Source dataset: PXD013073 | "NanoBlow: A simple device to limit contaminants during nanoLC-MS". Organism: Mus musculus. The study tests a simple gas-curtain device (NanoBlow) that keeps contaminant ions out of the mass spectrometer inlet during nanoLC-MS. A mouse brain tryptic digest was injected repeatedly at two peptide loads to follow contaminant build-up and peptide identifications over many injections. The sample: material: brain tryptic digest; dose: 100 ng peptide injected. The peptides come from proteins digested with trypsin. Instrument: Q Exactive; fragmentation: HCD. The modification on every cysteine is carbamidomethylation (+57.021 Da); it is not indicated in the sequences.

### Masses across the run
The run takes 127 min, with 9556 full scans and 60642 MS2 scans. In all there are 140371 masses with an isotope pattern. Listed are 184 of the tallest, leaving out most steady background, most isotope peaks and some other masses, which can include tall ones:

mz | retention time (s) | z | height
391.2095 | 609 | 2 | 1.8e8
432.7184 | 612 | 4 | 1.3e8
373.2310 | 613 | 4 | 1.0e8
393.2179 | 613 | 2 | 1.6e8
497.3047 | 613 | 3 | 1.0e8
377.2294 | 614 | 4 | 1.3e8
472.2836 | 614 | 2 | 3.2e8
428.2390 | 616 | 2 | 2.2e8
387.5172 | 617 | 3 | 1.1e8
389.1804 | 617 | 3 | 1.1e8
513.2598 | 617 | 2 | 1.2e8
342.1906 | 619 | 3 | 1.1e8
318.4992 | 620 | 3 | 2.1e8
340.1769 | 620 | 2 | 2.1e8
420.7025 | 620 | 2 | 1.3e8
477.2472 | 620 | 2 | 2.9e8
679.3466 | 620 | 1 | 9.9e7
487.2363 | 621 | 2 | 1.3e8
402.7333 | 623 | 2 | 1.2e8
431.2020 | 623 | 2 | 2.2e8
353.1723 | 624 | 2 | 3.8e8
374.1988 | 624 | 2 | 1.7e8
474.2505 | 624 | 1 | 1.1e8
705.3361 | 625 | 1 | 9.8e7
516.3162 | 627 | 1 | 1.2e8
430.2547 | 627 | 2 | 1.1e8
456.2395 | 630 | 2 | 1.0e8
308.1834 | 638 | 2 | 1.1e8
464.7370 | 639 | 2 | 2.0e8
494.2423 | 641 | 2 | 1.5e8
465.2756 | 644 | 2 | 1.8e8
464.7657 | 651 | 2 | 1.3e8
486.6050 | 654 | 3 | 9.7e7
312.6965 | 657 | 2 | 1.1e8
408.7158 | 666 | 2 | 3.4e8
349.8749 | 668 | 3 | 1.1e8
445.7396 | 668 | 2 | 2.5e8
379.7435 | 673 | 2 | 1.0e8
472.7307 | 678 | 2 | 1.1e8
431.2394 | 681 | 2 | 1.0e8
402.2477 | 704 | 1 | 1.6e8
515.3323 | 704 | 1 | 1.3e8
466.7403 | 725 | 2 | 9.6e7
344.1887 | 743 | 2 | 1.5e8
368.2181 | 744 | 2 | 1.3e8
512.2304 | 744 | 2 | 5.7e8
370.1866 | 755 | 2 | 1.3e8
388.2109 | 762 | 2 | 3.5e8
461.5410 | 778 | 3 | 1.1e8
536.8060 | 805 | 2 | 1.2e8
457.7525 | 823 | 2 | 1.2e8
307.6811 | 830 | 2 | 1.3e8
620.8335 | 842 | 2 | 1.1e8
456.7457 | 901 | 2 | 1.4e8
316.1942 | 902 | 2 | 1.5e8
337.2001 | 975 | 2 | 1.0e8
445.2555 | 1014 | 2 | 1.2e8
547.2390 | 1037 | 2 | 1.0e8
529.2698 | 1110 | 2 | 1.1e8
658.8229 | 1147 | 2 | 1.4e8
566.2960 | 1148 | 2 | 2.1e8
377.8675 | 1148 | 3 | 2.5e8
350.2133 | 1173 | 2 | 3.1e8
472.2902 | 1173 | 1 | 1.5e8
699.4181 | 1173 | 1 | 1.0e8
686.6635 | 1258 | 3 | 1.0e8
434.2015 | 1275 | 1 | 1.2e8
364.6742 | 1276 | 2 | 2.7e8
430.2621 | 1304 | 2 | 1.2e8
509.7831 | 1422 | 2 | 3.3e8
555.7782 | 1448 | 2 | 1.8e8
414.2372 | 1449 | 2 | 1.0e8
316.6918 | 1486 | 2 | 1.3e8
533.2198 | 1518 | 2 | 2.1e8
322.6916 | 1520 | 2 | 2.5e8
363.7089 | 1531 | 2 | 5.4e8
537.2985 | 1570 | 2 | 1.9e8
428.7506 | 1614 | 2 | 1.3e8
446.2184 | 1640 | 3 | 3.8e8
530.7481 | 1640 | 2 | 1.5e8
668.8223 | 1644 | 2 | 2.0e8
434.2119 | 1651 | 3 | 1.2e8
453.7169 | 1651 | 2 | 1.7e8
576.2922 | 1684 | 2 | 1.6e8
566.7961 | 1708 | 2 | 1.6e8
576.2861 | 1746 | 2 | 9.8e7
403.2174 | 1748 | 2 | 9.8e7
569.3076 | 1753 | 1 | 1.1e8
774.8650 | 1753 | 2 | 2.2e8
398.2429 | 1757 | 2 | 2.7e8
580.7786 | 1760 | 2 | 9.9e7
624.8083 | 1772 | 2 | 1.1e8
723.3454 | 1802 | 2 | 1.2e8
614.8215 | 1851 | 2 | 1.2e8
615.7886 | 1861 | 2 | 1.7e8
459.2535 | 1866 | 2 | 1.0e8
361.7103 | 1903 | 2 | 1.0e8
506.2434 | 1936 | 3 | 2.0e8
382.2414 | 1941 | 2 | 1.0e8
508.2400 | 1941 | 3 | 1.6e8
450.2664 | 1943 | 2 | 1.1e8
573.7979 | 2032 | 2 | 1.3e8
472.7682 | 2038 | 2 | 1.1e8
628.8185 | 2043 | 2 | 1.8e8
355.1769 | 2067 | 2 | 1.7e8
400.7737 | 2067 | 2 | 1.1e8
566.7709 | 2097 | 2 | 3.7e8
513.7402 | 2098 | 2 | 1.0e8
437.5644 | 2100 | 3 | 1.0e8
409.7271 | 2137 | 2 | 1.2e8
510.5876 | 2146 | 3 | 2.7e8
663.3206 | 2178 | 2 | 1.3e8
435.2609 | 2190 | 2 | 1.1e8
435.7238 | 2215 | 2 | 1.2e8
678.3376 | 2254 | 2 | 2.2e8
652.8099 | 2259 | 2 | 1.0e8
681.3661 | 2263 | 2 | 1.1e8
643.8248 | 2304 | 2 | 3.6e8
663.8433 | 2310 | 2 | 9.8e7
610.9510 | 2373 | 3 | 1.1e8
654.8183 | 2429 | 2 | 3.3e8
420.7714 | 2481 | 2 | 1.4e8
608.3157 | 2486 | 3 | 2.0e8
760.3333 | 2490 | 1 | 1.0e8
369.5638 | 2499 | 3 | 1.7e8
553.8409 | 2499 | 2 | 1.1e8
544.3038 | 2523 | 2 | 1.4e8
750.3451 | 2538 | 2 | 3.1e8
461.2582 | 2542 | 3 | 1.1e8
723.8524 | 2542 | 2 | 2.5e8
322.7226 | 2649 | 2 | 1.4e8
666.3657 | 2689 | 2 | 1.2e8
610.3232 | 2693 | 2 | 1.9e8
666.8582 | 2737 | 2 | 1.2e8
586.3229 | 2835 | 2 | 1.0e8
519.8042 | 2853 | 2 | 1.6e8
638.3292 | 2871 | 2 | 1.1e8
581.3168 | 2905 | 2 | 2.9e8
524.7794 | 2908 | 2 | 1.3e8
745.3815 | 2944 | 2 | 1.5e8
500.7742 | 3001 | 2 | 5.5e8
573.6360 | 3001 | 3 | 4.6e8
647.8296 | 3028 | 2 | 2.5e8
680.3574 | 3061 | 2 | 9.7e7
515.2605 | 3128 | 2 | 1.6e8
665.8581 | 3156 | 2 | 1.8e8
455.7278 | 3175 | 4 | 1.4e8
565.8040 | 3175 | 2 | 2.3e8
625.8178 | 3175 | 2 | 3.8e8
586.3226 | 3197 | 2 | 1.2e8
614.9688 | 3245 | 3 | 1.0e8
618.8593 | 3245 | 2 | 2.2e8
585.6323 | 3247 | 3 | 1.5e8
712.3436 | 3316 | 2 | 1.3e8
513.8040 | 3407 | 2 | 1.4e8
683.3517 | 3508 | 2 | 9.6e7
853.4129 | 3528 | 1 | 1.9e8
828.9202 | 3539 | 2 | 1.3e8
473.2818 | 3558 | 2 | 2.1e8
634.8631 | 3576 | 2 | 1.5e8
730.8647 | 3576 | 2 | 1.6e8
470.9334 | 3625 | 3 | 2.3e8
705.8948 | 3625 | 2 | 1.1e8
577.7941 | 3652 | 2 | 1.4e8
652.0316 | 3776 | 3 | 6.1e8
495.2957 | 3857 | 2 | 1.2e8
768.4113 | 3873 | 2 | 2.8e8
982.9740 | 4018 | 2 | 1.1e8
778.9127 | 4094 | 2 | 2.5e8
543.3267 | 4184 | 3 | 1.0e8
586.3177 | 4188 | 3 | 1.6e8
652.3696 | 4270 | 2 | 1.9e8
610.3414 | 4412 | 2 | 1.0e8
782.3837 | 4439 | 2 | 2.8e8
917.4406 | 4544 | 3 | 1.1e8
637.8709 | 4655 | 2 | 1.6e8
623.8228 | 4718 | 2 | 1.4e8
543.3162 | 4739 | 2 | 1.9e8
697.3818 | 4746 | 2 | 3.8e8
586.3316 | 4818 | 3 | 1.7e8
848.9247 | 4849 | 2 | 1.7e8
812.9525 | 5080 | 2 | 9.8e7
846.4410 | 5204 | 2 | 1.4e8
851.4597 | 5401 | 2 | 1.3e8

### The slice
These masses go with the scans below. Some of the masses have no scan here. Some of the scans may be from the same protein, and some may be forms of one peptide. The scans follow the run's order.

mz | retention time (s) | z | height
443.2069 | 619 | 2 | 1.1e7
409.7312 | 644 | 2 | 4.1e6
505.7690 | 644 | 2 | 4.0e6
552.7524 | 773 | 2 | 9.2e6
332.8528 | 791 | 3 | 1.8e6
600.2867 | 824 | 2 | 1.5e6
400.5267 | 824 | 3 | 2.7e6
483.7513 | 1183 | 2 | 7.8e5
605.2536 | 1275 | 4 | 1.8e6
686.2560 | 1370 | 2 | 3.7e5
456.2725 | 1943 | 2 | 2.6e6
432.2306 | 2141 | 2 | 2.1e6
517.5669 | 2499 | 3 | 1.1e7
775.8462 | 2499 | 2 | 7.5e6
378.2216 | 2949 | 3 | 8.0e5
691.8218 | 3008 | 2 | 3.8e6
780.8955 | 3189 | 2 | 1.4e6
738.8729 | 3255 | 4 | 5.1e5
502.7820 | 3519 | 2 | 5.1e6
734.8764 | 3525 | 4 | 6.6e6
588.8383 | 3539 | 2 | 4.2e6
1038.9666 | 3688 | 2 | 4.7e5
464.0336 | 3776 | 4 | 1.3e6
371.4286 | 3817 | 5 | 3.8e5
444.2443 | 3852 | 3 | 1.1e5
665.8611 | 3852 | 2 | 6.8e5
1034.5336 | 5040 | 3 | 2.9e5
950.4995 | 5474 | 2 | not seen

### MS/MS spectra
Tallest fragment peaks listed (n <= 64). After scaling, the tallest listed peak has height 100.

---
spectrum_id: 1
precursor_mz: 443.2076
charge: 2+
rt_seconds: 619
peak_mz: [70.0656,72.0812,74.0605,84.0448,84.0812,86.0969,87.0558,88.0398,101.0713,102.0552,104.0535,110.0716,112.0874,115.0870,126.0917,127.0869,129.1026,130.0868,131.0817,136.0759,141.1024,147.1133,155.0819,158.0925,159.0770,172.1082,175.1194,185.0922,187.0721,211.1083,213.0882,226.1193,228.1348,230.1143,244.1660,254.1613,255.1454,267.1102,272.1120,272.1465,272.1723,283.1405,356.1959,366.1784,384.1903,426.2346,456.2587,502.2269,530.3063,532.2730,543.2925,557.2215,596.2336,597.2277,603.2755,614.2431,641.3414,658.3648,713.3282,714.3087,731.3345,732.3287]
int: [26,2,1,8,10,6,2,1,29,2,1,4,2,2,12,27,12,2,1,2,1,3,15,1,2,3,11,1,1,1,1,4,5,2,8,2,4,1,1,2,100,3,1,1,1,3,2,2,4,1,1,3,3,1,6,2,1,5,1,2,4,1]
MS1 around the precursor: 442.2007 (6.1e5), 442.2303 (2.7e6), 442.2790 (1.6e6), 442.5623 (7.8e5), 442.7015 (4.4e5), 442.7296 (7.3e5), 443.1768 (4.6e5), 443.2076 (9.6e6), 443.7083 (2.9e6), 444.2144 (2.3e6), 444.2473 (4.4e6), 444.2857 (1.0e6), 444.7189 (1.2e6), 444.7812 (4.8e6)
Peak assignments:
m/z 175.1194: y1 +R
m/z 272.1723: y2 +P
m/z 502.2269: y4 +DD
m/z 603.2755: y5 +T
m/z 731.3345: y6 +Q
m/z 155.0819: b2 +GP
m/z 283.1405: b3 +Q
m/z 384.1903: b4 +T
m/z 614.2431: b6 +DD
m/z 158.0925: y1-NH3
m/z 254.1613: y2-H2O
m/z 713.3282: y6-H2O
m/z 714.3087: y6-NH3
m/z 366.1784: b4-H2O
m/z 596.2336: b6-H2O
m/z 127.0869: a2
m/z 255.1454: a3
m/z 356.1959: a4
m/z 185.0922: internal DP-CO
m/z 213.0882: internal DP
m/z 226.1193: internal PQ
m/z 230.1143: internal QT
m/z 557.2215: internal PQTDD
m/z 70.0656: immonium P
m/z 74.0605: immonium T
m/z 84.0448: immonium Q-NH3
m/z 88.0398: immonium D
m/z 101.0713: immonium Q
m/z 112.0874: immonium R-NH3
Possible peptides: {"GPQTDDPR": 0.99}
Source protein: Protein kinase C gamma type (Prkcg, P63318)

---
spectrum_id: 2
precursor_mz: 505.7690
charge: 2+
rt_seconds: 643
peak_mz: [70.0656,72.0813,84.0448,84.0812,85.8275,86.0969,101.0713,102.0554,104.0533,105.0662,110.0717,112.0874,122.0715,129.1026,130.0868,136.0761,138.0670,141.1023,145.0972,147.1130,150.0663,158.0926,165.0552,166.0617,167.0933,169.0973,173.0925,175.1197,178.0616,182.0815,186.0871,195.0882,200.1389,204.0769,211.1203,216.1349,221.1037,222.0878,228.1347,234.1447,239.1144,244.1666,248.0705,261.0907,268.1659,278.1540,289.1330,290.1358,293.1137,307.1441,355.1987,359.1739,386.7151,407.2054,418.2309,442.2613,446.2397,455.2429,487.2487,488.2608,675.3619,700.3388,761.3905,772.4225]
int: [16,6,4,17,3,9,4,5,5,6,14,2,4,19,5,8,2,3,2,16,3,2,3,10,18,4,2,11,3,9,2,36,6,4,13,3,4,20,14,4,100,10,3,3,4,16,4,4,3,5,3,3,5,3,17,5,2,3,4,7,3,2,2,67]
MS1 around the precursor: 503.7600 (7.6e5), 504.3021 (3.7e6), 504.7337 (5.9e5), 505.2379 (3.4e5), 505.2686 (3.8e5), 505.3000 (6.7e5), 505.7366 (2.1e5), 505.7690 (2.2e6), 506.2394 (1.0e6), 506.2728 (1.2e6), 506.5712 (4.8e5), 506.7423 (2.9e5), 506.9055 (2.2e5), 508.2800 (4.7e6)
Peak assignments:
m/z 147.1130: y1 +K
m/z 234.1447: y2 +S
m/z 418.2309: y4 +PS
m/z 675.3619: y7 +AVS
m/z 772.4225: y8 +P
m/z 386.7151: y8++
m/z 455.2429: y9++ +H
m/z 239.1144: b2 +TH
m/z 407.2054: b4 +PA
m/z 129.1026: y1-H2O
m/z 130.0868: y1-NH3
m/z 216.1349: y2-H2O
m/z 487.2487: y5-H2O
m/z 446.2397: y9-H2O++
m/z 221.1037: b2-H2O
m/z 488.2608: b5-H2O
m/z 211.1203: a2
m/z 141.1023: internal PA-CO
m/z 169.0973: internal PA
m/z 268.1659: internal PAV
m/z 355.1987: internal PAVS
m/z 70.0656: immonium P
m/z 72.0813: immonium V
m/z 84.0812: immonium K-NH3
m/z 110.0717: immonium H
Possible peptides: {"THPAVSPSSK": 0.99}
Source protein: Ankyrin-2 (Ank2, Q8C8R3)

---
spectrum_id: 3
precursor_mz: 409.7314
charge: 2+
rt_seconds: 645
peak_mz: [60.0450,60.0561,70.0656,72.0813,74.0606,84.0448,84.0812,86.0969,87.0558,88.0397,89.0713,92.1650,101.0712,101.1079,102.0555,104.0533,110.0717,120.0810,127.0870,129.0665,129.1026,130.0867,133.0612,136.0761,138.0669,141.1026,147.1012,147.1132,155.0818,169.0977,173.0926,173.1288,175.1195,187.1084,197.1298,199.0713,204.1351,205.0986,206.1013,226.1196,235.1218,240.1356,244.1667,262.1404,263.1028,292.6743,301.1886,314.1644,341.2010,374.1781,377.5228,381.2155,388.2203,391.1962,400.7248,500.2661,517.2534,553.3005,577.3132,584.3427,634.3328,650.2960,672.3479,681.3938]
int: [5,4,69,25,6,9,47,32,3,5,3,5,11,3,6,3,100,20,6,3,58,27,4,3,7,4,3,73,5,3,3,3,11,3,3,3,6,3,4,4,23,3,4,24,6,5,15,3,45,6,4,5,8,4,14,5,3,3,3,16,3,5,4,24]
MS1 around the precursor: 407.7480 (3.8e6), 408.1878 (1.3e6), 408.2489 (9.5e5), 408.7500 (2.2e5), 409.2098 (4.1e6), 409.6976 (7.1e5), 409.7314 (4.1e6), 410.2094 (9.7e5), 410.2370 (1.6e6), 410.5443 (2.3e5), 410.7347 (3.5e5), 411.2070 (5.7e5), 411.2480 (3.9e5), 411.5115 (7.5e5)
Peak assignments:
m/z 147.1132: y1 +K
m/z 204.1351: y2 +G
m/z 301.1886: y3 +P
m/z 388.2203: y4 +S
m/z 584.3427: y6 +PV
m/z 292.6743: y6++
m/z 681.3938: y7 +P
m/z 341.2010: y7++
m/z 235.1218: b2 +HP
m/z 672.3479: b7
m/z 129.1026: y1-H2O
m/z 130.0867: y1-NH3
m/z 187.1084: y2-NH3
m/z 314.1644: b3-H2O
m/z 500.2661: b5-H2O
m/z 400.7248: parent-H2O++
m/z 127.0870: internal PG-CO
m/z 155.0818: internal PG
m/z 197.1298: internal PV
m/z 381.2155: internal PPVS
m/z 60.0450: immonium S
m/z 70.0656: immonium P
m/z 72.0813: immonium V
m/z 84.0812: immonium K-NH3
m/z 101.1079: immonium K
m/z 110.0717: immonium H
Possible peptides: {"HPPVSPGK": 0.99}
Source protein: Ankyrin-2 (Ank2, Q8C8R3)

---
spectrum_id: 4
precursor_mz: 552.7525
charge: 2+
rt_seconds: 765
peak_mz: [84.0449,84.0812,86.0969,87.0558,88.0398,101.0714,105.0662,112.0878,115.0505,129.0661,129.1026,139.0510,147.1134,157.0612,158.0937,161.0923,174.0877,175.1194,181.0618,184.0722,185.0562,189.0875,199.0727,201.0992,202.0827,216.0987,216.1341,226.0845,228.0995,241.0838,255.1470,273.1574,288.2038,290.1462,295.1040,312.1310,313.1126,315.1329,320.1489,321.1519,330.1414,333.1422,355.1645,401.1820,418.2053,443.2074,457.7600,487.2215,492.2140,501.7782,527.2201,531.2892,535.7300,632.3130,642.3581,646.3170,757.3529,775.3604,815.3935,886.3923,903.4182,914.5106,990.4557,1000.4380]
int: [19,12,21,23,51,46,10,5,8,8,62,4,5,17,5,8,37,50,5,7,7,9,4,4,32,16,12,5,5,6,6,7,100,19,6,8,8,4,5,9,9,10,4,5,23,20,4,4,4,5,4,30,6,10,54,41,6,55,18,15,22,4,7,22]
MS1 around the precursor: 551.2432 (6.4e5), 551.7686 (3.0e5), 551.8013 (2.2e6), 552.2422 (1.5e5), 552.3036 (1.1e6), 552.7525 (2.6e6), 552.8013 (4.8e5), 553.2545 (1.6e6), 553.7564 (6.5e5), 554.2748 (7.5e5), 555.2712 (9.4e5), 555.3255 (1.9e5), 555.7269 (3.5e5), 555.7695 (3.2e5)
Peak assignments:
m/z 175.1194: y1 +R
m/z 290.1462: y2 +D
m/z 418.2053: y3 +Q
m/z 531.2892: y4 +L
m/z 646.3170: y5 +D
m/z 775.3604: y6 +E
m/z 903.4182: y7 +Q
m/z 990.4557: y8 +S
m/z 202.0827: b2 +NS
m/z 330.1414: b3 +Q
m/z 158.0937: y1-NH3
m/z 401.1820: y3-NH3
m/z 757.3529: y6-H2O
m/z 886.3923: y7-NH3
m/z 443.2074: y7-H2O++
m/z 184.0722: b2-H2O
m/z 185.0562: b2-NH3
m/z 312.1310: b3-H2O
m/z 313.1126: b3-NH3
m/z 87.0558: a1
m/z 174.0877: a2
m/z 216.0987: internal SQ
m/z 84.0449: immonium E-H2O
m/z 86.0969: immonium L/I
m/z 88.0398: immonium D
m/z 101.0714: immonium Q
m/z 112.0878: immonium R-NH3
Possible peptides: {"NSQEDLQDR": 0.99}
Source protein: Transcription elongation factor A protein-like 5 (Tceal5, Q8CCT4) (or a close relative)
Apparently also in the isolation window: TSGSKPAADIR/2 at m/z 551.80, with b2 189.0875, y2 288.2038, b4 333.1422, y6 642.3581, b9 815.3935, y9 914.5106

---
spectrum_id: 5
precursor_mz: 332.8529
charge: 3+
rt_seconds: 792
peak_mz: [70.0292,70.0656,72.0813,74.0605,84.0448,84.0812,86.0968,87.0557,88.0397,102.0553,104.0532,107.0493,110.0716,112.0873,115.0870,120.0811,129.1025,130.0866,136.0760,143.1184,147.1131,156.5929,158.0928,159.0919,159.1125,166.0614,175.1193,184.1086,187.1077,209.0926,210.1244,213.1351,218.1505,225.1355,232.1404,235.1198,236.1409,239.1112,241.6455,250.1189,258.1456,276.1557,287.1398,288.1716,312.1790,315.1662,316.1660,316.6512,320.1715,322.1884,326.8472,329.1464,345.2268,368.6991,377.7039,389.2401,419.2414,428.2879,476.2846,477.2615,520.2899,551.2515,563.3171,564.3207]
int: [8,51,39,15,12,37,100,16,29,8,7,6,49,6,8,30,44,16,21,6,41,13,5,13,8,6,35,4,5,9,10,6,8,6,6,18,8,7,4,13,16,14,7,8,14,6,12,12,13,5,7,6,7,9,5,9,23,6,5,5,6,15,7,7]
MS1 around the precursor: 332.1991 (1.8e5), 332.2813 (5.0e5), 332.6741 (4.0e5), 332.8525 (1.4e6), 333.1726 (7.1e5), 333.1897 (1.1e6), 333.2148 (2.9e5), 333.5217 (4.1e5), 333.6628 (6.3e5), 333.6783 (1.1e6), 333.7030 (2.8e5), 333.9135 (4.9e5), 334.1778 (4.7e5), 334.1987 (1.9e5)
Peak assignments:
m/z 175.1193: y1 +R
m/z 322.1884: y2 +F
m/z 419.2414: y3 +P
m/z 210.1244: y3++
m/z 520.2899: y4 +T
m/z 377.7039: y6++ +PH
m/z 477.2615: b4
m/z 158.0928: y1-NH3
m/z 320.1715: y5-H2O++
m/z 368.6991: y6-H2O++
m/z 225.1355: b2-H2O
m/z 87.0557: a1
m/z 326.8472: parent-H2O+++
m/z 70.0656: immonium P
m/z 74.0605: immonium T
m/z 84.0812: immonium K-NH3
m/z 110.0716: immonium H
m/z 112.0873: immonium R-NH3
m/z 120.0811: immonium F
Possible peptides: {"NKPHTPFR": 0.99}
Source protein: Kinesin-like protein KIF2A (Kif2a, P28740)

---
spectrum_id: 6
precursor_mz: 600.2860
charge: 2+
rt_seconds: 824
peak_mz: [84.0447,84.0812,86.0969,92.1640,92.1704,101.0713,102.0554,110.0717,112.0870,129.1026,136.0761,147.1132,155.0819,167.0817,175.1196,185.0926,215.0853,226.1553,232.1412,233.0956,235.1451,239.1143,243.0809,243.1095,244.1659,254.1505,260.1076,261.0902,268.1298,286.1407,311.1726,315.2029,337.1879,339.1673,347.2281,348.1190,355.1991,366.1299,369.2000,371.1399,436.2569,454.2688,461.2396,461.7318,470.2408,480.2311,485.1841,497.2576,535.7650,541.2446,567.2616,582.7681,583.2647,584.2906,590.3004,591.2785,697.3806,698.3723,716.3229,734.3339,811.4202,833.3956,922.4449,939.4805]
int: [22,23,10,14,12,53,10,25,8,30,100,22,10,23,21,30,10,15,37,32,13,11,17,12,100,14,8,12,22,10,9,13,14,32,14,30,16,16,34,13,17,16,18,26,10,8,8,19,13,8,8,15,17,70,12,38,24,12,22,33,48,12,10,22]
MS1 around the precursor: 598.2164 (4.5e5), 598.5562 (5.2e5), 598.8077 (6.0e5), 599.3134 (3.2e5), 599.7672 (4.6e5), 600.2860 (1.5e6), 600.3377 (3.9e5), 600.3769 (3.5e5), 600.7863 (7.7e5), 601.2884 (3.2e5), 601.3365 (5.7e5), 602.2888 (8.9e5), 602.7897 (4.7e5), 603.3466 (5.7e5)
Peak assignments:
m/z 175.1196: y1 +R
m/z 232.1412: y2 +G
m/z 369.2000: y3 +H
m/z 497.2576: y4 +Q
m/z 584.2906: y5 +S
m/z 697.3806: y6 +L
m/z 811.4202: y7 +N
m/z 939.4805: y8 +Q
m/z 470.2408: y8++
m/z 535.7650: y9++ +M
m/z 261.0902: b2 +EM
m/z 480.2311: y4-NH3
m/z 567.2616: y5-NH3
m/z 922.4449: y8-NH3
m/z 461.2396: y8-H2O++
m/z 461.7318: y8-NH3++
m/z 243.0809: b2-H2O
m/z 371.1399: b3-H2O
m/z 485.1841: b4-H2O
m/z 102.0554: a1
m/z 233.0956: a2
m/z 591.2785: parent-H2O++
m/z 84.0447: immonium E-H2O
m/z 86.0969: immonium L/I
m/z 101.0713: immonium Q
m/z 110.0717: immonium H
m/z 112.0870: immonium R-NH3
Possible peptides: {"EMQNLSQHGR": 0.99}
Source protein: Secretory carrier-associated membrane protein 1 (Scamp1, Q8K021)

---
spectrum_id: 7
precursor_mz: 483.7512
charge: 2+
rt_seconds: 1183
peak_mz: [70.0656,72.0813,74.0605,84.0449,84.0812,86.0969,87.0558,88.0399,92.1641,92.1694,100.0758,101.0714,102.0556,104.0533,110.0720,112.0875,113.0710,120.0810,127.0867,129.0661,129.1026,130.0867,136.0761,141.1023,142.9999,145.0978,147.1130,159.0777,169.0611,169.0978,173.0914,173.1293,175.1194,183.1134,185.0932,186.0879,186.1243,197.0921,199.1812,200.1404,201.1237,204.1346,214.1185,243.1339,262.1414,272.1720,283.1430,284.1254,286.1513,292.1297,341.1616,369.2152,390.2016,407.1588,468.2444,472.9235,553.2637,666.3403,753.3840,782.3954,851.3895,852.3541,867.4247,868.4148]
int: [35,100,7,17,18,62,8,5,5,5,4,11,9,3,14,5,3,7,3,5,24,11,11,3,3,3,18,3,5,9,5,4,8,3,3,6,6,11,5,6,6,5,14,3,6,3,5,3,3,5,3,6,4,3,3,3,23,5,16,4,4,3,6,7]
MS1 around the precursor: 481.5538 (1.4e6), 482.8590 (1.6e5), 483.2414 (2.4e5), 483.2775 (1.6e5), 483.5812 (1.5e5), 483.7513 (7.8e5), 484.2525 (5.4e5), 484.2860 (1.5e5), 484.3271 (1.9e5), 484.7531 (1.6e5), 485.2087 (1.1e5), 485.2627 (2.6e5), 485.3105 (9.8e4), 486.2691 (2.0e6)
Peak assignments:
m/z 147.1130: y1 +K
m/z 262.1414: y2 +D
m/z 390.2016: y3 +Q
m/z 553.2637: y4 +Y
m/z 666.3403: y5 +I
m/z 753.3840: y6 +S
m/z 867.4247: y7 +N
m/z 214.1185: b2 +VN
m/z 129.1026: y1-H2O
m/z 130.0867: y1-NH3
m/z 197.0921: b2-NH3
m/z 283.1430: b3-H2O
m/z 284.1254: b3-NH3
m/z 186.1243: a2
m/z 173.1293: internal SI-CO
m/z 183.1134: internal SI-H2O
m/z 201.1237: internal SI
m/z 292.1297: internal YQ
m/z 407.1588: internal YQD
m/z 72.0813: immonium V
m/z 84.0449: immonium Q-NH3
m/z 84.0812: immonium K-NH3
m/z 86.0969: immonium L/I
m/z 87.0558: immonium N
m/z 88.0399: immonium D
m/z 101.0714: immonium Q
m/z 136.0761: immonium Y
Possible peptides: {"VNSIYQDK": 0.99}
Source protein: Aggrecan core protein (Acan, Q61282)

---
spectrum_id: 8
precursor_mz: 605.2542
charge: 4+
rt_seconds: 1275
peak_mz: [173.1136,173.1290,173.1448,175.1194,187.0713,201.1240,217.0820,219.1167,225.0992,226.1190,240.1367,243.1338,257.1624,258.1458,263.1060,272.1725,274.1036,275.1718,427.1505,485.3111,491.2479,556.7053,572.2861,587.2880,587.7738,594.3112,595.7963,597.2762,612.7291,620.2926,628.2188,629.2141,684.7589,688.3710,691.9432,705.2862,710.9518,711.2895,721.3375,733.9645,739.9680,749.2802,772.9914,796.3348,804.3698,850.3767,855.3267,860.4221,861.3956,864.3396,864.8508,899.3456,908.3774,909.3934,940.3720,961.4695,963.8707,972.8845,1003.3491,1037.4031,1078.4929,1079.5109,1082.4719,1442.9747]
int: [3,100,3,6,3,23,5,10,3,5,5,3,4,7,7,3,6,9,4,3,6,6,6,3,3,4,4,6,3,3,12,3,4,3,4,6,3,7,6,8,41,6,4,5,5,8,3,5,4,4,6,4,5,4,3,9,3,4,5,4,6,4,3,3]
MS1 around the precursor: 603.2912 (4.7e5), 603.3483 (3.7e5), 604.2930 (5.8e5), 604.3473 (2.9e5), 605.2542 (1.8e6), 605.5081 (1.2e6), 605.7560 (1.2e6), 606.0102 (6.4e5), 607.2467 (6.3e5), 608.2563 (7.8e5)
Peak assignments:
m/z 275.1718: y2 +QK
m/z 491.2479: y4 +SE
m/z 620.2926: y5 +E
m/z 721.3375: y6 +T
m/z 850.3767: y7 +E
m/z 1078.4929: y9 +DL
m/z 796.3348: y13++
m/z 864.8508: y14++ +H
m/z 908.3774: y15++ +S
m/z 972.8845: y16++ +E
m/z 1037.4031: y17++ +E
m/z 691.9432: y17+++
m/z 710.9518: y18+++ +G
m/z 739.9680: y19+++ +S
m/z 772.9914: y20+++ +V
m/z 201.1240: b2 +TV
m/z 257.1624: y2-H2O
m/z 258.1458: y2-NH3
m/z 173.1290: a2
m/z 187.0713: internal GE
m/z 217.0820: internal ES
m/z 225.0992: internal SH
m/z 243.1338: internal LE
m/z 274.1036: internal SGE
m/z 711.2895: y18+++ 13C
Possible peptides: {"TVSGEESHCESHDLETESEQK": 0.99}
Source protein: Ankyrin-2 (Ank2, Q8C8R3)

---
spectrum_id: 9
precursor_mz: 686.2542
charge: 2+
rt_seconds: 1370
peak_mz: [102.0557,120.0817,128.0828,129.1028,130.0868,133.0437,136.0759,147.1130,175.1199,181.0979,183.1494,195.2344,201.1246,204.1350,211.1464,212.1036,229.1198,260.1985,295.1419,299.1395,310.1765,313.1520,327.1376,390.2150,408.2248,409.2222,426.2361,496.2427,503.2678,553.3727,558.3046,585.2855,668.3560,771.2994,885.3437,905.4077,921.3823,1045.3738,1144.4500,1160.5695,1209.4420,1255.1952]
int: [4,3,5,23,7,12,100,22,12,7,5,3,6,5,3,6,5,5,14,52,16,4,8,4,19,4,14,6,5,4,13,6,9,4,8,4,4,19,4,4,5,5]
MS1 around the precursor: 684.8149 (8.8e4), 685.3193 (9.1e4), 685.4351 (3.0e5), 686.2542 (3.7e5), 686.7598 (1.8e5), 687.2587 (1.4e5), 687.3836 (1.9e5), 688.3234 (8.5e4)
Peak assignments:
m/z 147.1130: y1 +K
m/z 310.1765: y2 +Y
m/z 496.2427: y4 +AD
m/z 771.2994: y6 +CD
m/z 885.3437: y7 +N
m/z 1045.3738: y8 +C
m/z 327.1376: b2 +YY
m/z 129.1028: y1-H2O
m/z 130.0868: y1-NH3
m/z 299.1395: a2
m/z 133.0437: immonium C(cam)
m/z 136.0759: immonium Y
Possible peptides: {"YYCNCDADYK": 0.99}
Source protein: Contactin-associated protein-like 2 (Cntnap2, Q9CPW0)

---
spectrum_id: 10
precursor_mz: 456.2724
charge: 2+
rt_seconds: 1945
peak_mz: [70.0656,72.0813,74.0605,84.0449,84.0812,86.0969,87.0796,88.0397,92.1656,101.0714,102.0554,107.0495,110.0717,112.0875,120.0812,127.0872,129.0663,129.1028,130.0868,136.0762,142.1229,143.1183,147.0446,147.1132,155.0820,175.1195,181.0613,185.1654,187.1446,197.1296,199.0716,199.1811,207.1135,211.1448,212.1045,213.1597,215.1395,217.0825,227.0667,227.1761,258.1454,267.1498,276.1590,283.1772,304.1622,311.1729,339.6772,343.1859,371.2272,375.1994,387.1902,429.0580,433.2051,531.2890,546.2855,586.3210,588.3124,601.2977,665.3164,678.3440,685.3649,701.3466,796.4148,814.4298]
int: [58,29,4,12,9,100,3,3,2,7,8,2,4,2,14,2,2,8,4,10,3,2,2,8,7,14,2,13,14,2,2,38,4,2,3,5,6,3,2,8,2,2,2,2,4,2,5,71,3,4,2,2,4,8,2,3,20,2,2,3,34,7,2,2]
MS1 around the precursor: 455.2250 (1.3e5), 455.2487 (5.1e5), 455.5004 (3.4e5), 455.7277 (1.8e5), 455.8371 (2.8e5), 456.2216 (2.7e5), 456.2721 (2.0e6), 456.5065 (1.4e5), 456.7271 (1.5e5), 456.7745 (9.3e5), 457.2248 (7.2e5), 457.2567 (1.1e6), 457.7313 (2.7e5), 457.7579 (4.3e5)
Peak assignments:
m/z 175.1195: y1 +R
m/z 304.1622: y2 +E
m/z 375.1994: y3 +A
m/z 531.2890: y5 +GV
m/z 588.3124: y6 +G
m/z 685.3649: y7 +P
m/z 343.1859: y7++
m/z 227.1761: b2 +II
m/z 199.1811: a2
m/z 127.0872: internal PG-CO
m/z 155.0820: internal PG
m/z 211.1448: internal IP
m/z 212.1045: internal PGG
m/z 311.1729: internal PGGV
m/z 70.0656: immonium P
m/z 72.0813: immonium V
m/z 84.0449: immonium E-H2O
m/z 86.0969: immonium L/I
m/z 102.0554: immonium E
m/z 112.0875: immonium R-NH3
Possible peptides: {"IIPGGVAER": 0.99}
Source protein: Protein lin-7 homolog A (Lin7a, Q8JZS0)

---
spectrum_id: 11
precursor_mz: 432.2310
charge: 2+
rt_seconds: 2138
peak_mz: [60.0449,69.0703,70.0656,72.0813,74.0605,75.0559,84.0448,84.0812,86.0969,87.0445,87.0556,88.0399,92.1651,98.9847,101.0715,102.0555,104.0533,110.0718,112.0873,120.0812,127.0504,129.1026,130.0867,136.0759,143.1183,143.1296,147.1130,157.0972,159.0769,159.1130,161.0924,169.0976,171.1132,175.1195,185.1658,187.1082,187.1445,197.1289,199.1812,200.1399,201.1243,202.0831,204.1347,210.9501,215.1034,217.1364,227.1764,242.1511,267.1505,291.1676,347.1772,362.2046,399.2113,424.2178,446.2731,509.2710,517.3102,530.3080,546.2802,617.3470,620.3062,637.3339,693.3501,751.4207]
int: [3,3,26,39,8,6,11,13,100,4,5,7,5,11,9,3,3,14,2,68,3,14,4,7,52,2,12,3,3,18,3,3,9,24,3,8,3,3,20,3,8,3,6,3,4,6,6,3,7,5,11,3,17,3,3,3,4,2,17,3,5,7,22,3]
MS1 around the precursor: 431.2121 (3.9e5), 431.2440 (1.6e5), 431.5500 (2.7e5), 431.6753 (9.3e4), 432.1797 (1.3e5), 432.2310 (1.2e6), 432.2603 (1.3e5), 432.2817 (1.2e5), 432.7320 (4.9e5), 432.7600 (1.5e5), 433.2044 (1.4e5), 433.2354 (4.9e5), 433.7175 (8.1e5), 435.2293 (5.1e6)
Peak assignments:
m/z 175.1195: y1 +R
m/z 399.2113: y3 +SH
m/z 546.2802: y4 +F
m/z 693.3501: y5 +F
m/z 347.1772: y5++
m/z 171.1132: b2 +GI
m/z 143.1183: a2
m/z 60.0449: immonium S
m/z 86.0969: immonium L/I
m/z 110.0718: immonium H
m/z 112.0873: immonium R-NH3
m/z 120.0812: immonium F
Possible peptides: {"GIFFSHR": 0.90}
Source protein: Tryptophan--tRNA ligase, cytoplasmic (Wars1, P32921)

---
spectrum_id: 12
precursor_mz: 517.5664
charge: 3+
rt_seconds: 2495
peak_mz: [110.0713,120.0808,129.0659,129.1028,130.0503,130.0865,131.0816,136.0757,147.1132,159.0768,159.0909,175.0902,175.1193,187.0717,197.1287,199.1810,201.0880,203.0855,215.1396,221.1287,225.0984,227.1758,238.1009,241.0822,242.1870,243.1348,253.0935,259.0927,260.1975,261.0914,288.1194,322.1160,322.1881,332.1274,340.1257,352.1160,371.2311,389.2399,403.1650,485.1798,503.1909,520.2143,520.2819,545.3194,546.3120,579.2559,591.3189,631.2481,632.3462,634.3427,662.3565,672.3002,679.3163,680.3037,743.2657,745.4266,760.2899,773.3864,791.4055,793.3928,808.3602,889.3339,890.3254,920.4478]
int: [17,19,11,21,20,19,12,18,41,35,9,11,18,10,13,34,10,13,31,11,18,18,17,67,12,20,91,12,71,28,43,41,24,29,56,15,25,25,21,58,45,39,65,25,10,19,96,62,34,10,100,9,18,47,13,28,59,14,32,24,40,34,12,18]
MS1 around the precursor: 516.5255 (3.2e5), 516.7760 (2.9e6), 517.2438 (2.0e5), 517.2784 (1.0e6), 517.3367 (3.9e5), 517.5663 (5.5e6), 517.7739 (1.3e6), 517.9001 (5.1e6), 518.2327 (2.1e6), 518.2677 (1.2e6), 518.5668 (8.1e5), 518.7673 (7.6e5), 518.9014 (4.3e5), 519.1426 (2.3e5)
Peak assignments:
m/z 147.1132: y1 +K
m/z 260.1975: y2 +L
m/z 389.2399: y3 +E
m/z 520.2819: y4 +M
m/z 591.3189: y5 +A
m/z 662.3565: y6 +A
m/z 791.4055: y7 +E
m/z 920.4478: y8 +E
m/z 253.0935: b2 +DH
m/z 340.1257: b3 +S
m/z 503.1909: b4 +Y
m/z 631.2481: b5 +Q
m/z 760.2899: b6 +E
m/z 889.3339: b7 +E
m/z 129.1028: y1-H2O
m/z 130.0865: y1-NH3
m/z 242.1870: y2-H2O
m/z 371.2311: y3-H2O
m/z 773.3864: y7-H2O
m/z 322.1160: b3-H2O
m/z 485.1798: b4-H2O
m/z 743.2657: b6-NH3
m/z 225.0984: a2
m/z 175.0902: internal AM-CO
m/z 201.0880: internal EA
m/z 203.0855: internal AM
m/z 215.1396: internal EL-CO
m/z 241.0822: internal EE-H2O
m/z 243.1348: internal EL
m/z 259.0927: internal EE
m/z 261.0914: internal ME
m/z 332.1274: internal AME
m/z 403.1650: internal EAAM
m/z 110.0713: immonium H
m/z 136.0757: immonium Y
Possible peptides: {"DHSYQEEAAMELK": 0.99}
Source protein: Myelin-oligodendrocyte glycoprotein (Mog, Q61885)

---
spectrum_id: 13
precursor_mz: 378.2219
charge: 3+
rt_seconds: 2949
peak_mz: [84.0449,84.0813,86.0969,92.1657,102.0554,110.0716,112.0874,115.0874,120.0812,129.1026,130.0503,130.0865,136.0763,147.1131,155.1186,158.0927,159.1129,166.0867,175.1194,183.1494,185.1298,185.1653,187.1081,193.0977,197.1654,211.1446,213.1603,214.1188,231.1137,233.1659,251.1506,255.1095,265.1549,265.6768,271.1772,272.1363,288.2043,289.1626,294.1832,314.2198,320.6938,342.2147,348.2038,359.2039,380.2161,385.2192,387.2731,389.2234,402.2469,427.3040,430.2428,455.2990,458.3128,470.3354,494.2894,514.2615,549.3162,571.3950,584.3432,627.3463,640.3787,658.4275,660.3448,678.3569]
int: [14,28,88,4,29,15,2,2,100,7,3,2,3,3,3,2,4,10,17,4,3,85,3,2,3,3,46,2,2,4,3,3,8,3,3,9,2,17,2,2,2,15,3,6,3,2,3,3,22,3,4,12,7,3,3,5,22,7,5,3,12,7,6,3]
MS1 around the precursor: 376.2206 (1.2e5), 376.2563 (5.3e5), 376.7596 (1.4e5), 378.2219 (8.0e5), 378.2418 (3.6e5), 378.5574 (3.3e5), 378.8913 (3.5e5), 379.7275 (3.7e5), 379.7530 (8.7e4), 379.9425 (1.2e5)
Peak assignments:
m/z 175.1194: y1 +R
m/z 289.1626: y2 +N
m/z 402.2469: y3 +L
m/z 549.3162: y4 +F
m/z 678.3569: y5 +E
m/z 271.1772: b3 +KAA
m/z 342.2147: b4 +A
m/z 455.2990: b5 +L
m/z 584.3432: b6 +E
m/z 158.0927: y1-NH3
m/z 272.1363: y2-NH3
m/z 385.2192: y3-NH3
m/z 660.3448: y5-H2O
m/z 314.2198: a4
m/z 427.3040: a5
m/z 185.1298: internal AL
m/z 214.1188: internal AAA
m/z 84.0449: immonium E-H2O
m/z 84.0813: immonium K-NH3
m/z 86.0969: immonium L/I
m/z 102.0554: immonium E
m/z 112.0874: immonium R-NH3
m/z 120.0812: immonium F
Possible peptides: {"KAAALEFLNR": 0.99}
Source protein: Stress-induced-phosphoprotein 1 (Stip1, Q60864)

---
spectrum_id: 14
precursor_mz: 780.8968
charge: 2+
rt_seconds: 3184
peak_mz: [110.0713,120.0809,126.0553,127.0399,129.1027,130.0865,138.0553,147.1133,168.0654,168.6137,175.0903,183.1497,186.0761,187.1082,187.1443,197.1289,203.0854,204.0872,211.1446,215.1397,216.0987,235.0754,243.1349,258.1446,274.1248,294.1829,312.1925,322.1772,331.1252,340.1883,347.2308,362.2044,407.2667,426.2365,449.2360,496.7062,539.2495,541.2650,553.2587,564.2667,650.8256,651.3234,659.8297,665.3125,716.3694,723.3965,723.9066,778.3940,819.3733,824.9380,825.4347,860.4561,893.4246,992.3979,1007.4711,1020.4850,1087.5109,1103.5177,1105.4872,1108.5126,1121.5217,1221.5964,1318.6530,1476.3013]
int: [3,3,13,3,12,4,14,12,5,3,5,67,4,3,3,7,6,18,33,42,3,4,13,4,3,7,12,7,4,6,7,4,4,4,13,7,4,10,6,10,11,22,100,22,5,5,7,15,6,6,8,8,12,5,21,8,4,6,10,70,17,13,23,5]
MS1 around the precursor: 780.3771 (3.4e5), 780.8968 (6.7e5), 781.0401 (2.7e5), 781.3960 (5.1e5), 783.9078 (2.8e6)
Peak assignments:
m/z 147.1133: y1 +K
m/z 362.2044: y3 +SQ
m/z 449.2360: y4 +S
m/z 564.2667: y5 +D
m/z 665.3125: y6 +T
m/z 778.3940: y7 +I
m/z 893.4246: y8 +D
m/z 1007.4711: y9 +N
m/z 1108.5126: y10 +T
m/z 1221.5964: y11 +I
m/z 1318.6530: y12 +P
m/z 659.8297: y12++
m/z 716.3694: y13++ +L
m/z 243.1349: b2 +EL
m/z 340.1883: b3 +P
m/z 129.1027: y1-H2O
m/z 130.0865: y1-NH3
m/z 258.1446: y2-NH3
m/z 650.8256: y12-H2O++
m/z 322.1772: b3-H2O
m/z 215.1397: a2
m/z 312.1925: a3
m/z 183.1497: internal LP-CO
m/z 211.1446: internal LP
m/z 216.0987: internal TN
m/z 331.1252: internal TND
m/z 426.2365: internal PITN
m/z 541.2650: internal PITND
Possible peptides: {"ELPITNDITDSSQK": 0.99}
Source protein: Ankyrin-2 (Ank2, Q8C8R3)

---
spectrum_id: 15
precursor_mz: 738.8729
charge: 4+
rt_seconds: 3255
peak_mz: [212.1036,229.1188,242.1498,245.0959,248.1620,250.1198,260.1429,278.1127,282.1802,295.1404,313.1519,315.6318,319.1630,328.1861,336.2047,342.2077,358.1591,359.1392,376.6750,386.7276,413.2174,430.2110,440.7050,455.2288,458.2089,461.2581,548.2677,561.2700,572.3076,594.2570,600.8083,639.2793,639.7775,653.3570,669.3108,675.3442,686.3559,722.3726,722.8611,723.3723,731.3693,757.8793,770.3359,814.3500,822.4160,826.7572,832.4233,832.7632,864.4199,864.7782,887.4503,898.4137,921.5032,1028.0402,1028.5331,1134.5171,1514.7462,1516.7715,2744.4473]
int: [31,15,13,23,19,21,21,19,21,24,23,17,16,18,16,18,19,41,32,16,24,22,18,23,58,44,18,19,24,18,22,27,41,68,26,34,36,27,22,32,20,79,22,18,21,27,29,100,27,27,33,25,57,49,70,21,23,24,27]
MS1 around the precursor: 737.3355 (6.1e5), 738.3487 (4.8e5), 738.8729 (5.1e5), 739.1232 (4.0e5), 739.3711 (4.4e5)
Peak assignments:
m/z 248.1620: y2 +TK
m/z 921.5032: y8
m/z 461.2581: y8++
m/z 1514.7462: y13
m/z 757.8793: y13++
m/z 887.4503: y15++ +MK
m/z 1028.0402: y18++ +PAI
m/z 832.4233: y22+++
m/z 245.0959: b2 +M(+15.99)P
m/z 359.1392: b3 +N
m/z 458.2089: b4 +V
m/z 669.3108: b6 +PN
m/z 898.4137: b8 +TQ
m/z 295.1404: b3-CH4SO
m/z 430.2110: a4
m/z 282.1802: internal PAI
m/z 313.1519: internal PNT
m/z 561.2700: internal PAYTQ
m/z 594.2570: internal PTEEH
m/z 1028.5331: y18++ 13C
Possible peptides: {"M(+15.99)PNVPNTQPAIMKPTEEHPAYTQITK": 0.90}
Source protein: Secretory carrier-associated membrane protein 1 (Scamp1, Q8K021)

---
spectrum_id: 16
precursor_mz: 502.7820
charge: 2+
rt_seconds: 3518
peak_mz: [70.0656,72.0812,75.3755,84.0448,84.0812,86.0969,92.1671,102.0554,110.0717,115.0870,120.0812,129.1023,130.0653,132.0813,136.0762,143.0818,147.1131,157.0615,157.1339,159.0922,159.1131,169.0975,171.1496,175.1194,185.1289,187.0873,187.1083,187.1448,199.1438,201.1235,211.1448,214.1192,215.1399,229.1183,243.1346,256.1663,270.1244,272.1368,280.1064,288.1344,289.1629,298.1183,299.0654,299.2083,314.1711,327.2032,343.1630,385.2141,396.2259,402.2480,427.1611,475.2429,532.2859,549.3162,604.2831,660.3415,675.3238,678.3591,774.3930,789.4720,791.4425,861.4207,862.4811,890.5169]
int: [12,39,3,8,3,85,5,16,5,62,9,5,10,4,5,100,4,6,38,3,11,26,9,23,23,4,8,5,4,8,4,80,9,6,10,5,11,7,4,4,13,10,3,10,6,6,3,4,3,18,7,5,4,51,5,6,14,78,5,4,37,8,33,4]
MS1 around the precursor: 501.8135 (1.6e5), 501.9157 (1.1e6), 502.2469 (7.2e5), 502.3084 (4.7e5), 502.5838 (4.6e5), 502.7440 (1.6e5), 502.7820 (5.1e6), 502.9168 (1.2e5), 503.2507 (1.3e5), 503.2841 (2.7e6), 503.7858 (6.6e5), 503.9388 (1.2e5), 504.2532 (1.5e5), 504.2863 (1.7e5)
Against scan 13, the neutral mass is about 128.09 Da lighter. Shared peaks include that scan's y1, y2, y3, y4 and y5. Moved by the same mass: that scan's b3 to 143.0818 (b2 here), b4 to 214.1192 (b3 here), b5 to 327.2032 (b4 here).
Peak assignments:
m/z 175.1194: y1 +R
m/z 289.1629: y2 +N
m/z 402.2480: y3 +L
m/z 549.3162: y4 +F
m/z 678.3591: y5 +E
m/z 791.4425: y6 +L
m/z 396.2259: y6++
m/z 862.4811: y7 +A
m/z 143.0818: b2 +AA
m/z 214.1192: b3 +A
m/z 327.2032: b4 +L
m/z 272.1368: y2-NH3
m/z 532.2859: y4-NH3
m/z 115.0870: a2
m/z 299.2083: a4
m/z 157.1339: internal AL-CO
m/z 185.1289: internal AL
m/z 215.1399: internal LE-CO
m/z 243.1346: internal LE
m/z 256.1663: internal AAL
m/z 314.1711: internal ALE
m/z 84.0448: immonium E-H2O
m/z 86.0969: immonium L/I
m/z 102.0554: immonium E
m/z 120.0812: immonium F
Possible peptides: {"AAALEFLNR": 0.99}
Source protein: Stress-induced-phosphoprotein 1 (Stip1, Q60864)

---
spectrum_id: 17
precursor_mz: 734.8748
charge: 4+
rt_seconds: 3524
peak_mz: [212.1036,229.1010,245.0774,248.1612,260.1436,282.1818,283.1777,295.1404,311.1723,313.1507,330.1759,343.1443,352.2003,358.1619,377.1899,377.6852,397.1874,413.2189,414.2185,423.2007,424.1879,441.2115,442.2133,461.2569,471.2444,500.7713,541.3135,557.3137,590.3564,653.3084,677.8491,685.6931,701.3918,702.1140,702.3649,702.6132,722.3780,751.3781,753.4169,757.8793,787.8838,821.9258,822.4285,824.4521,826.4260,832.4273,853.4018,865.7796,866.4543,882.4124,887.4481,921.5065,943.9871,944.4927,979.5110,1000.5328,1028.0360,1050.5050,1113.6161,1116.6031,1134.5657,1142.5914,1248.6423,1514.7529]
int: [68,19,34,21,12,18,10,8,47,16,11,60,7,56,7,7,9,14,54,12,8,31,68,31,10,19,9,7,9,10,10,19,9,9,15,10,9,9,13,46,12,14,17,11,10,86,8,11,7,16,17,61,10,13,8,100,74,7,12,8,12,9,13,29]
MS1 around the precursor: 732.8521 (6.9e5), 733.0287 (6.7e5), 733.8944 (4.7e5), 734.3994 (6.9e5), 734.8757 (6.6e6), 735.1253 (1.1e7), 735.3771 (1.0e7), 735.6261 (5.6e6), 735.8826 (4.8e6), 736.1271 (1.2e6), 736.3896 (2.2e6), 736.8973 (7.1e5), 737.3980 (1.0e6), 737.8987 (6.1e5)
Compared with scan 15, this peptide measures about 15.99 Da lighter. Shared peaks include that scan's y2, y8, y8++, y13, y13++, y15++, y18++ and y22+++. Moved by the same mass: scan 15's b2 to 229.1010, b3 to 343.1443, b4 to 442.2133, b6 to 653.3084, b8 to 882.4124.
Peak assignments:
m/z 248.1612: y2 +TK
m/z 590.3564: y5 +TQI
m/z 753.4169: y6 +Y
m/z 824.4521: y7 +A
m/z 921.5065: y8 +P
m/z 461.2569: y8++
m/z 1514.7529: y13
m/z 757.8793: y13++
m/z 821.9258: y14++ +K
m/z 887.4481: y15++ +M
m/z 943.9871: y16++ +I
m/z 979.5110: y17++ +A
m/z 1028.0360: y18++ +P
m/z 685.6931: y18+++
m/z 1142.5914: y20++ +TQ
m/z 832.4273: y22+++ +PN
m/z 677.8491: y24++++ +NV
m/z 702.1140: y25++++ +P
m/z 229.1010: b2 +MP
m/z 343.1443: b3 +N
m/z 442.2133: b4 +V
m/z 653.3084: b6 +PN
m/z 882.4124: b8 +TQ
m/z 1050.5050: b10 +PA
m/z 414.2185: a4
m/z 212.1036: internal PN
m/z 260.1436: internal MK
m/z 282.1818: internal PAI
m/z 295.1404: internal PNT-H2O
m/z 311.1723: internal PNV
m/z 313.1507: internal PNT
m/z 441.2115: internal PNTQ
m/z 702.3649: y25++++ 13C
m/z 702.6132: y25++++ 13C2
m/z 822.4285: y14++ 13C
m/z 944.4927: y16++ 13C
Possible peptides: {"MPNVPNTQPAIMKPTEEHPAYTQITK": 0.99}
Source protein: Secretory carrier-associated membrane protein 1 (Scamp1, Q8K021)

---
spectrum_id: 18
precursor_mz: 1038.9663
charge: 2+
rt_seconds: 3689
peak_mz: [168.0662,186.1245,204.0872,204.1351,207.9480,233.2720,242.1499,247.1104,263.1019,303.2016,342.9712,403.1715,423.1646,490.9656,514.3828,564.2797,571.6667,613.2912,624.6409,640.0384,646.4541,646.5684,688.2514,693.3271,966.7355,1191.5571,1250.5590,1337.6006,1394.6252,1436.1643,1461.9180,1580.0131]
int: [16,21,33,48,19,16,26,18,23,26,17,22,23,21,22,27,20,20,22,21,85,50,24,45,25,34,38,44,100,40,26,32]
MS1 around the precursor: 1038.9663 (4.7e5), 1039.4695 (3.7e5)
Peak assignments:
m/z 204.1351: y2 +GK
m/z 303.2016: y3 +V
m/z 564.2797: y5 +CT
m/z 693.3271: y6 +E
m/z 1250.5590: y12
m/z 1337.6006: y13 +S
m/z 1394.6252: y14 +G
m/z 263.1019: b2 +FD
m/z 186.1245: y2-H2O
Possible peptides: {"FDYSGIGSSDGNLAECTVGK": 0.90}
Source protein: Palmitoyl-protein thioesterase ABHD10, mitochondrial (Abhd10, Q6PE15)

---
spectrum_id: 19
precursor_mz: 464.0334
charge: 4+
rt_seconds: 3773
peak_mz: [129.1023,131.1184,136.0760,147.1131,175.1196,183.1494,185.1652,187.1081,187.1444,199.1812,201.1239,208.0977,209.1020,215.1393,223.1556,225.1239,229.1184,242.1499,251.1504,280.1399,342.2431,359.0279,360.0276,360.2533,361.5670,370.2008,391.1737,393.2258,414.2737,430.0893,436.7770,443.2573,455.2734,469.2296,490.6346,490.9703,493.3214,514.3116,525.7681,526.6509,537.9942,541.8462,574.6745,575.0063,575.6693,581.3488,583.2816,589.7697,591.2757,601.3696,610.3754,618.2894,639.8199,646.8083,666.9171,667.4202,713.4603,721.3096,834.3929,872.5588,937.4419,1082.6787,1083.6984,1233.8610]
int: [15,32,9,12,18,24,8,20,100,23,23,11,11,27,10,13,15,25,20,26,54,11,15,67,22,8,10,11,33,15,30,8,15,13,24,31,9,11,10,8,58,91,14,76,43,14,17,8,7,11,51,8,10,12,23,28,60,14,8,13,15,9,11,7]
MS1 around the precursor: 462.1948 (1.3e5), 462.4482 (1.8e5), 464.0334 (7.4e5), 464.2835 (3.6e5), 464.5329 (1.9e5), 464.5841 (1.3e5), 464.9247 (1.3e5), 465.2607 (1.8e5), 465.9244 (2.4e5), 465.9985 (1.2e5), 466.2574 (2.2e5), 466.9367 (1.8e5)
Peak assignments:
m/z 175.1196: y1 +R
m/z 436.7770: y7++
m/z 493.3214: y8++ +I
m/z 1082.6787: y9 +P
m/z 541.8462: y9++
m/z 361.5670: y9+++
m/z 610.3754: y10++ +H
m/z 666.9171: y11++ +L
m/z 490.6346: y12+++ +H
m/z 514.3116: y13+++ +A
m/z 537.9942: y14+++ +A
m/z 242.1499: b2 +LQ
m/z 225.1239: b2-NH3
m/z 280.1399: internal AAH
m/z 393.2258: internal AAHL
m/z 490.9703: y12+++ 13C
m/z 667.4202: y11++ 13C
Possible peptides: {"LQAAHLHPIAIFIRPR": 0.99}
Source protein: Disks large homolog 4 (Dlg4, Q62108)

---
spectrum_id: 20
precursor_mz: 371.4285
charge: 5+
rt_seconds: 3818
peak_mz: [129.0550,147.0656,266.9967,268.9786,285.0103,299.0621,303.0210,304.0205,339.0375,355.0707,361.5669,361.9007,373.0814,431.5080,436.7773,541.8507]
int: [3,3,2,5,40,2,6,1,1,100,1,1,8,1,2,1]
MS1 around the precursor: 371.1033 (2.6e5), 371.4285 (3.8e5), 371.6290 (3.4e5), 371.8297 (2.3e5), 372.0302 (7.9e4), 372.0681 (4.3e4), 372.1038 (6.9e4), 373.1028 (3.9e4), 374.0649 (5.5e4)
The same neutral mass as scan 19, in a different charge state. The peaks in common include scan 19's y7++, y9++ and y9+++.
Peak assignments:
m/z 436.7773: y7++
m/z 541.8507: y9++ +PI
m/z 361.5669: y9+++
m/z 361.9007: y9+++ 13C
Possible peptides: {"LQAAHLHPIAIFIRPR": 0.60, "none of these": 0.40}
Source protein: Disks large homolog 4 (Dlg4, Q62108), if the peptide is right

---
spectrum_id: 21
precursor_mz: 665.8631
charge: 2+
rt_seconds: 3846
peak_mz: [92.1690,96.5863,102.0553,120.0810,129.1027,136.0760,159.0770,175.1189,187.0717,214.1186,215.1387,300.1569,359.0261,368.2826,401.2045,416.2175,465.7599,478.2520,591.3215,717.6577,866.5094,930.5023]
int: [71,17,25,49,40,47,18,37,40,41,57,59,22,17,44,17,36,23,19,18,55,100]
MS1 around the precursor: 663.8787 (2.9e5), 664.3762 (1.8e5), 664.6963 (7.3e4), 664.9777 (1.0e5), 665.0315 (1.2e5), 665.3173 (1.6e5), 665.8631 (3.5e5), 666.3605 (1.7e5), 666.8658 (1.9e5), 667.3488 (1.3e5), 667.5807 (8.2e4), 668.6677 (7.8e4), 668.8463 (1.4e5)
Peak assignments:
m/z 175.1189: y1 +R
m/z 478.2520: y4 +GVM(+15.99)
m/z 591.3215: y5 +L
m/z 930.5023: y8 +PEL
m/z 465.7599: y8++
m/z 187.0717: b2 +GE
m/z 300.1569: b3 +I
m/z 401.2045: b4 +T
m/z 866.5094: y8-CH4SO
m/z 159.0770: a2
m/z 215.1387: internal IT
m/z 102.0553: immonium E
Possible peptides: {"GEITPELLGVM(+15.99)R": 0.99}
Source protein: Guanine nucleotide-binding protein G(z) subunit alpha (Gnaz, O70443)

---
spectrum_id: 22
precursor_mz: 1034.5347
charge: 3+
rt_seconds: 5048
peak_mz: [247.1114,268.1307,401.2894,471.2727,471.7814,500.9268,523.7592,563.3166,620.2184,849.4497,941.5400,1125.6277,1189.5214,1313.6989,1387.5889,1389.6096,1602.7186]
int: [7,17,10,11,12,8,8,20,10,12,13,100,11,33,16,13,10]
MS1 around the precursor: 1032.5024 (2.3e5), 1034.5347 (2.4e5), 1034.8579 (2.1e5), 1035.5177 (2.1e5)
Peak assignments: none
Possible peptides: unassigned

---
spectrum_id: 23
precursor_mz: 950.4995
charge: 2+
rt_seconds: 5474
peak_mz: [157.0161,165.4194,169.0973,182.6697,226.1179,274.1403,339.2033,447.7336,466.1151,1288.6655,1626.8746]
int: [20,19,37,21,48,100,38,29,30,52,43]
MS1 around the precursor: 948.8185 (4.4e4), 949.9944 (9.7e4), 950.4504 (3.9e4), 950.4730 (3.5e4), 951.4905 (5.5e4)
Peak assignments:
m/z 1288.6655: y11
m/z 1626.8746: y14 +QLP
m/z 274.1403: b3 +SSV
m/z 339.2033: internal QLP
Possible peptides: {"SSVQLPTKPLNSAEWDK": 0.60, "none of these": 0.40}
Source protein: Mitochondrial ribonuclease P catalytic subunit (Prorp, Q8JZY4), if the peptide is right

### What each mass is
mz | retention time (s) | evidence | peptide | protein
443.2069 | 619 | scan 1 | GPQTDDPR | Prkcg
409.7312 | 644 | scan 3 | HPPVSPGK | Ank2
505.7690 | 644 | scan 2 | THPAVSPSSK | Ank2
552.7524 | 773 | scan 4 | NSQEDLQDR | Tceal5 (or a close relative)
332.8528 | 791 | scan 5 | NKPHTPFR | Kif2a
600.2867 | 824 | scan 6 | EMQNLSQHGR | Scamp1
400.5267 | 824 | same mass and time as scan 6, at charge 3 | EMQNLSQHGR | Scamp1
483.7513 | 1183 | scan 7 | VNSIYQDK | Acan
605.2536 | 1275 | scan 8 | TVSGEESHCESHDLETESEQK | Ank2
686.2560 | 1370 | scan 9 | YYCNCDADYK | Cntnap2
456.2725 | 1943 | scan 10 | IIPGGVAER | Lin7a
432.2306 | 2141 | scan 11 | GIFFSHR | Wars1
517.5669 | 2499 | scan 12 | DHSYQEEAAMELK | Mog
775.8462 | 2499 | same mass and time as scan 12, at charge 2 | DHSYQEEAAMELK | Mog
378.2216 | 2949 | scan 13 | KAAALEFLNR | Stip1
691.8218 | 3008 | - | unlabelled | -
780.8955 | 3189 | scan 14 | ELPITNDITDSSQK | Ank2
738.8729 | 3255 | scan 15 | M(+15.99)PNVPNTQPAIMKPTEEHPAYTQITK | Scamp1
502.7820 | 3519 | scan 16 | AAALEFLNR | Stip1
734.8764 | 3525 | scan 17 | MPNVPNTQPAIMKPTEEHPAYTQITK | Scamp1
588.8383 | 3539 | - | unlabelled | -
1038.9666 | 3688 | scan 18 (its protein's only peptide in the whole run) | FDYSGIGSSDGNLAECTVGK | Abhd10 (rests on one peptide)
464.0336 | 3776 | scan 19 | LQAAHLHPIAIFIRPR | Dlg4
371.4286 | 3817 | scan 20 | LQAAHLHPIAIFIRPR (uncertain) | Dlg4, if the peptide is right
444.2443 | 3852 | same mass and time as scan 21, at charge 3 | GEITPELLGVM(+15.99)R | Gnaz
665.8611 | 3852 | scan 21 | GEITPELLGVM(+15.99)R | Gnaz
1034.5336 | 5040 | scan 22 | unlabelled | -
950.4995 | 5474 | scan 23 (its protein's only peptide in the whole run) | SSVQLPTKPLNSAEWDK (uncertain) | Prorp, if the peptide is right (rests on one peptide)

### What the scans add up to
- Scans 2, 3, 8 and 14: 4 peptides of Ankyrin-2 (Ank2, Q8C8R3). These scans cover residues 1772-1781, 1885-1892, 2241-2254 and 2937-2957 of its 3898 residues.
- Scans 6, 15 and 17: 2 peptides of Secretory carrier-associated membrane protein 1 (Scamp1, Q8K021). These scans cover residues 53-78 and 107-116 of its 338 residues.
- Scans 13 and 16: 2 peptides of Stress-induced-phosphoprotein 1 (Stip1, Q60864). These scans cover residues 78-87 of its 543 residues.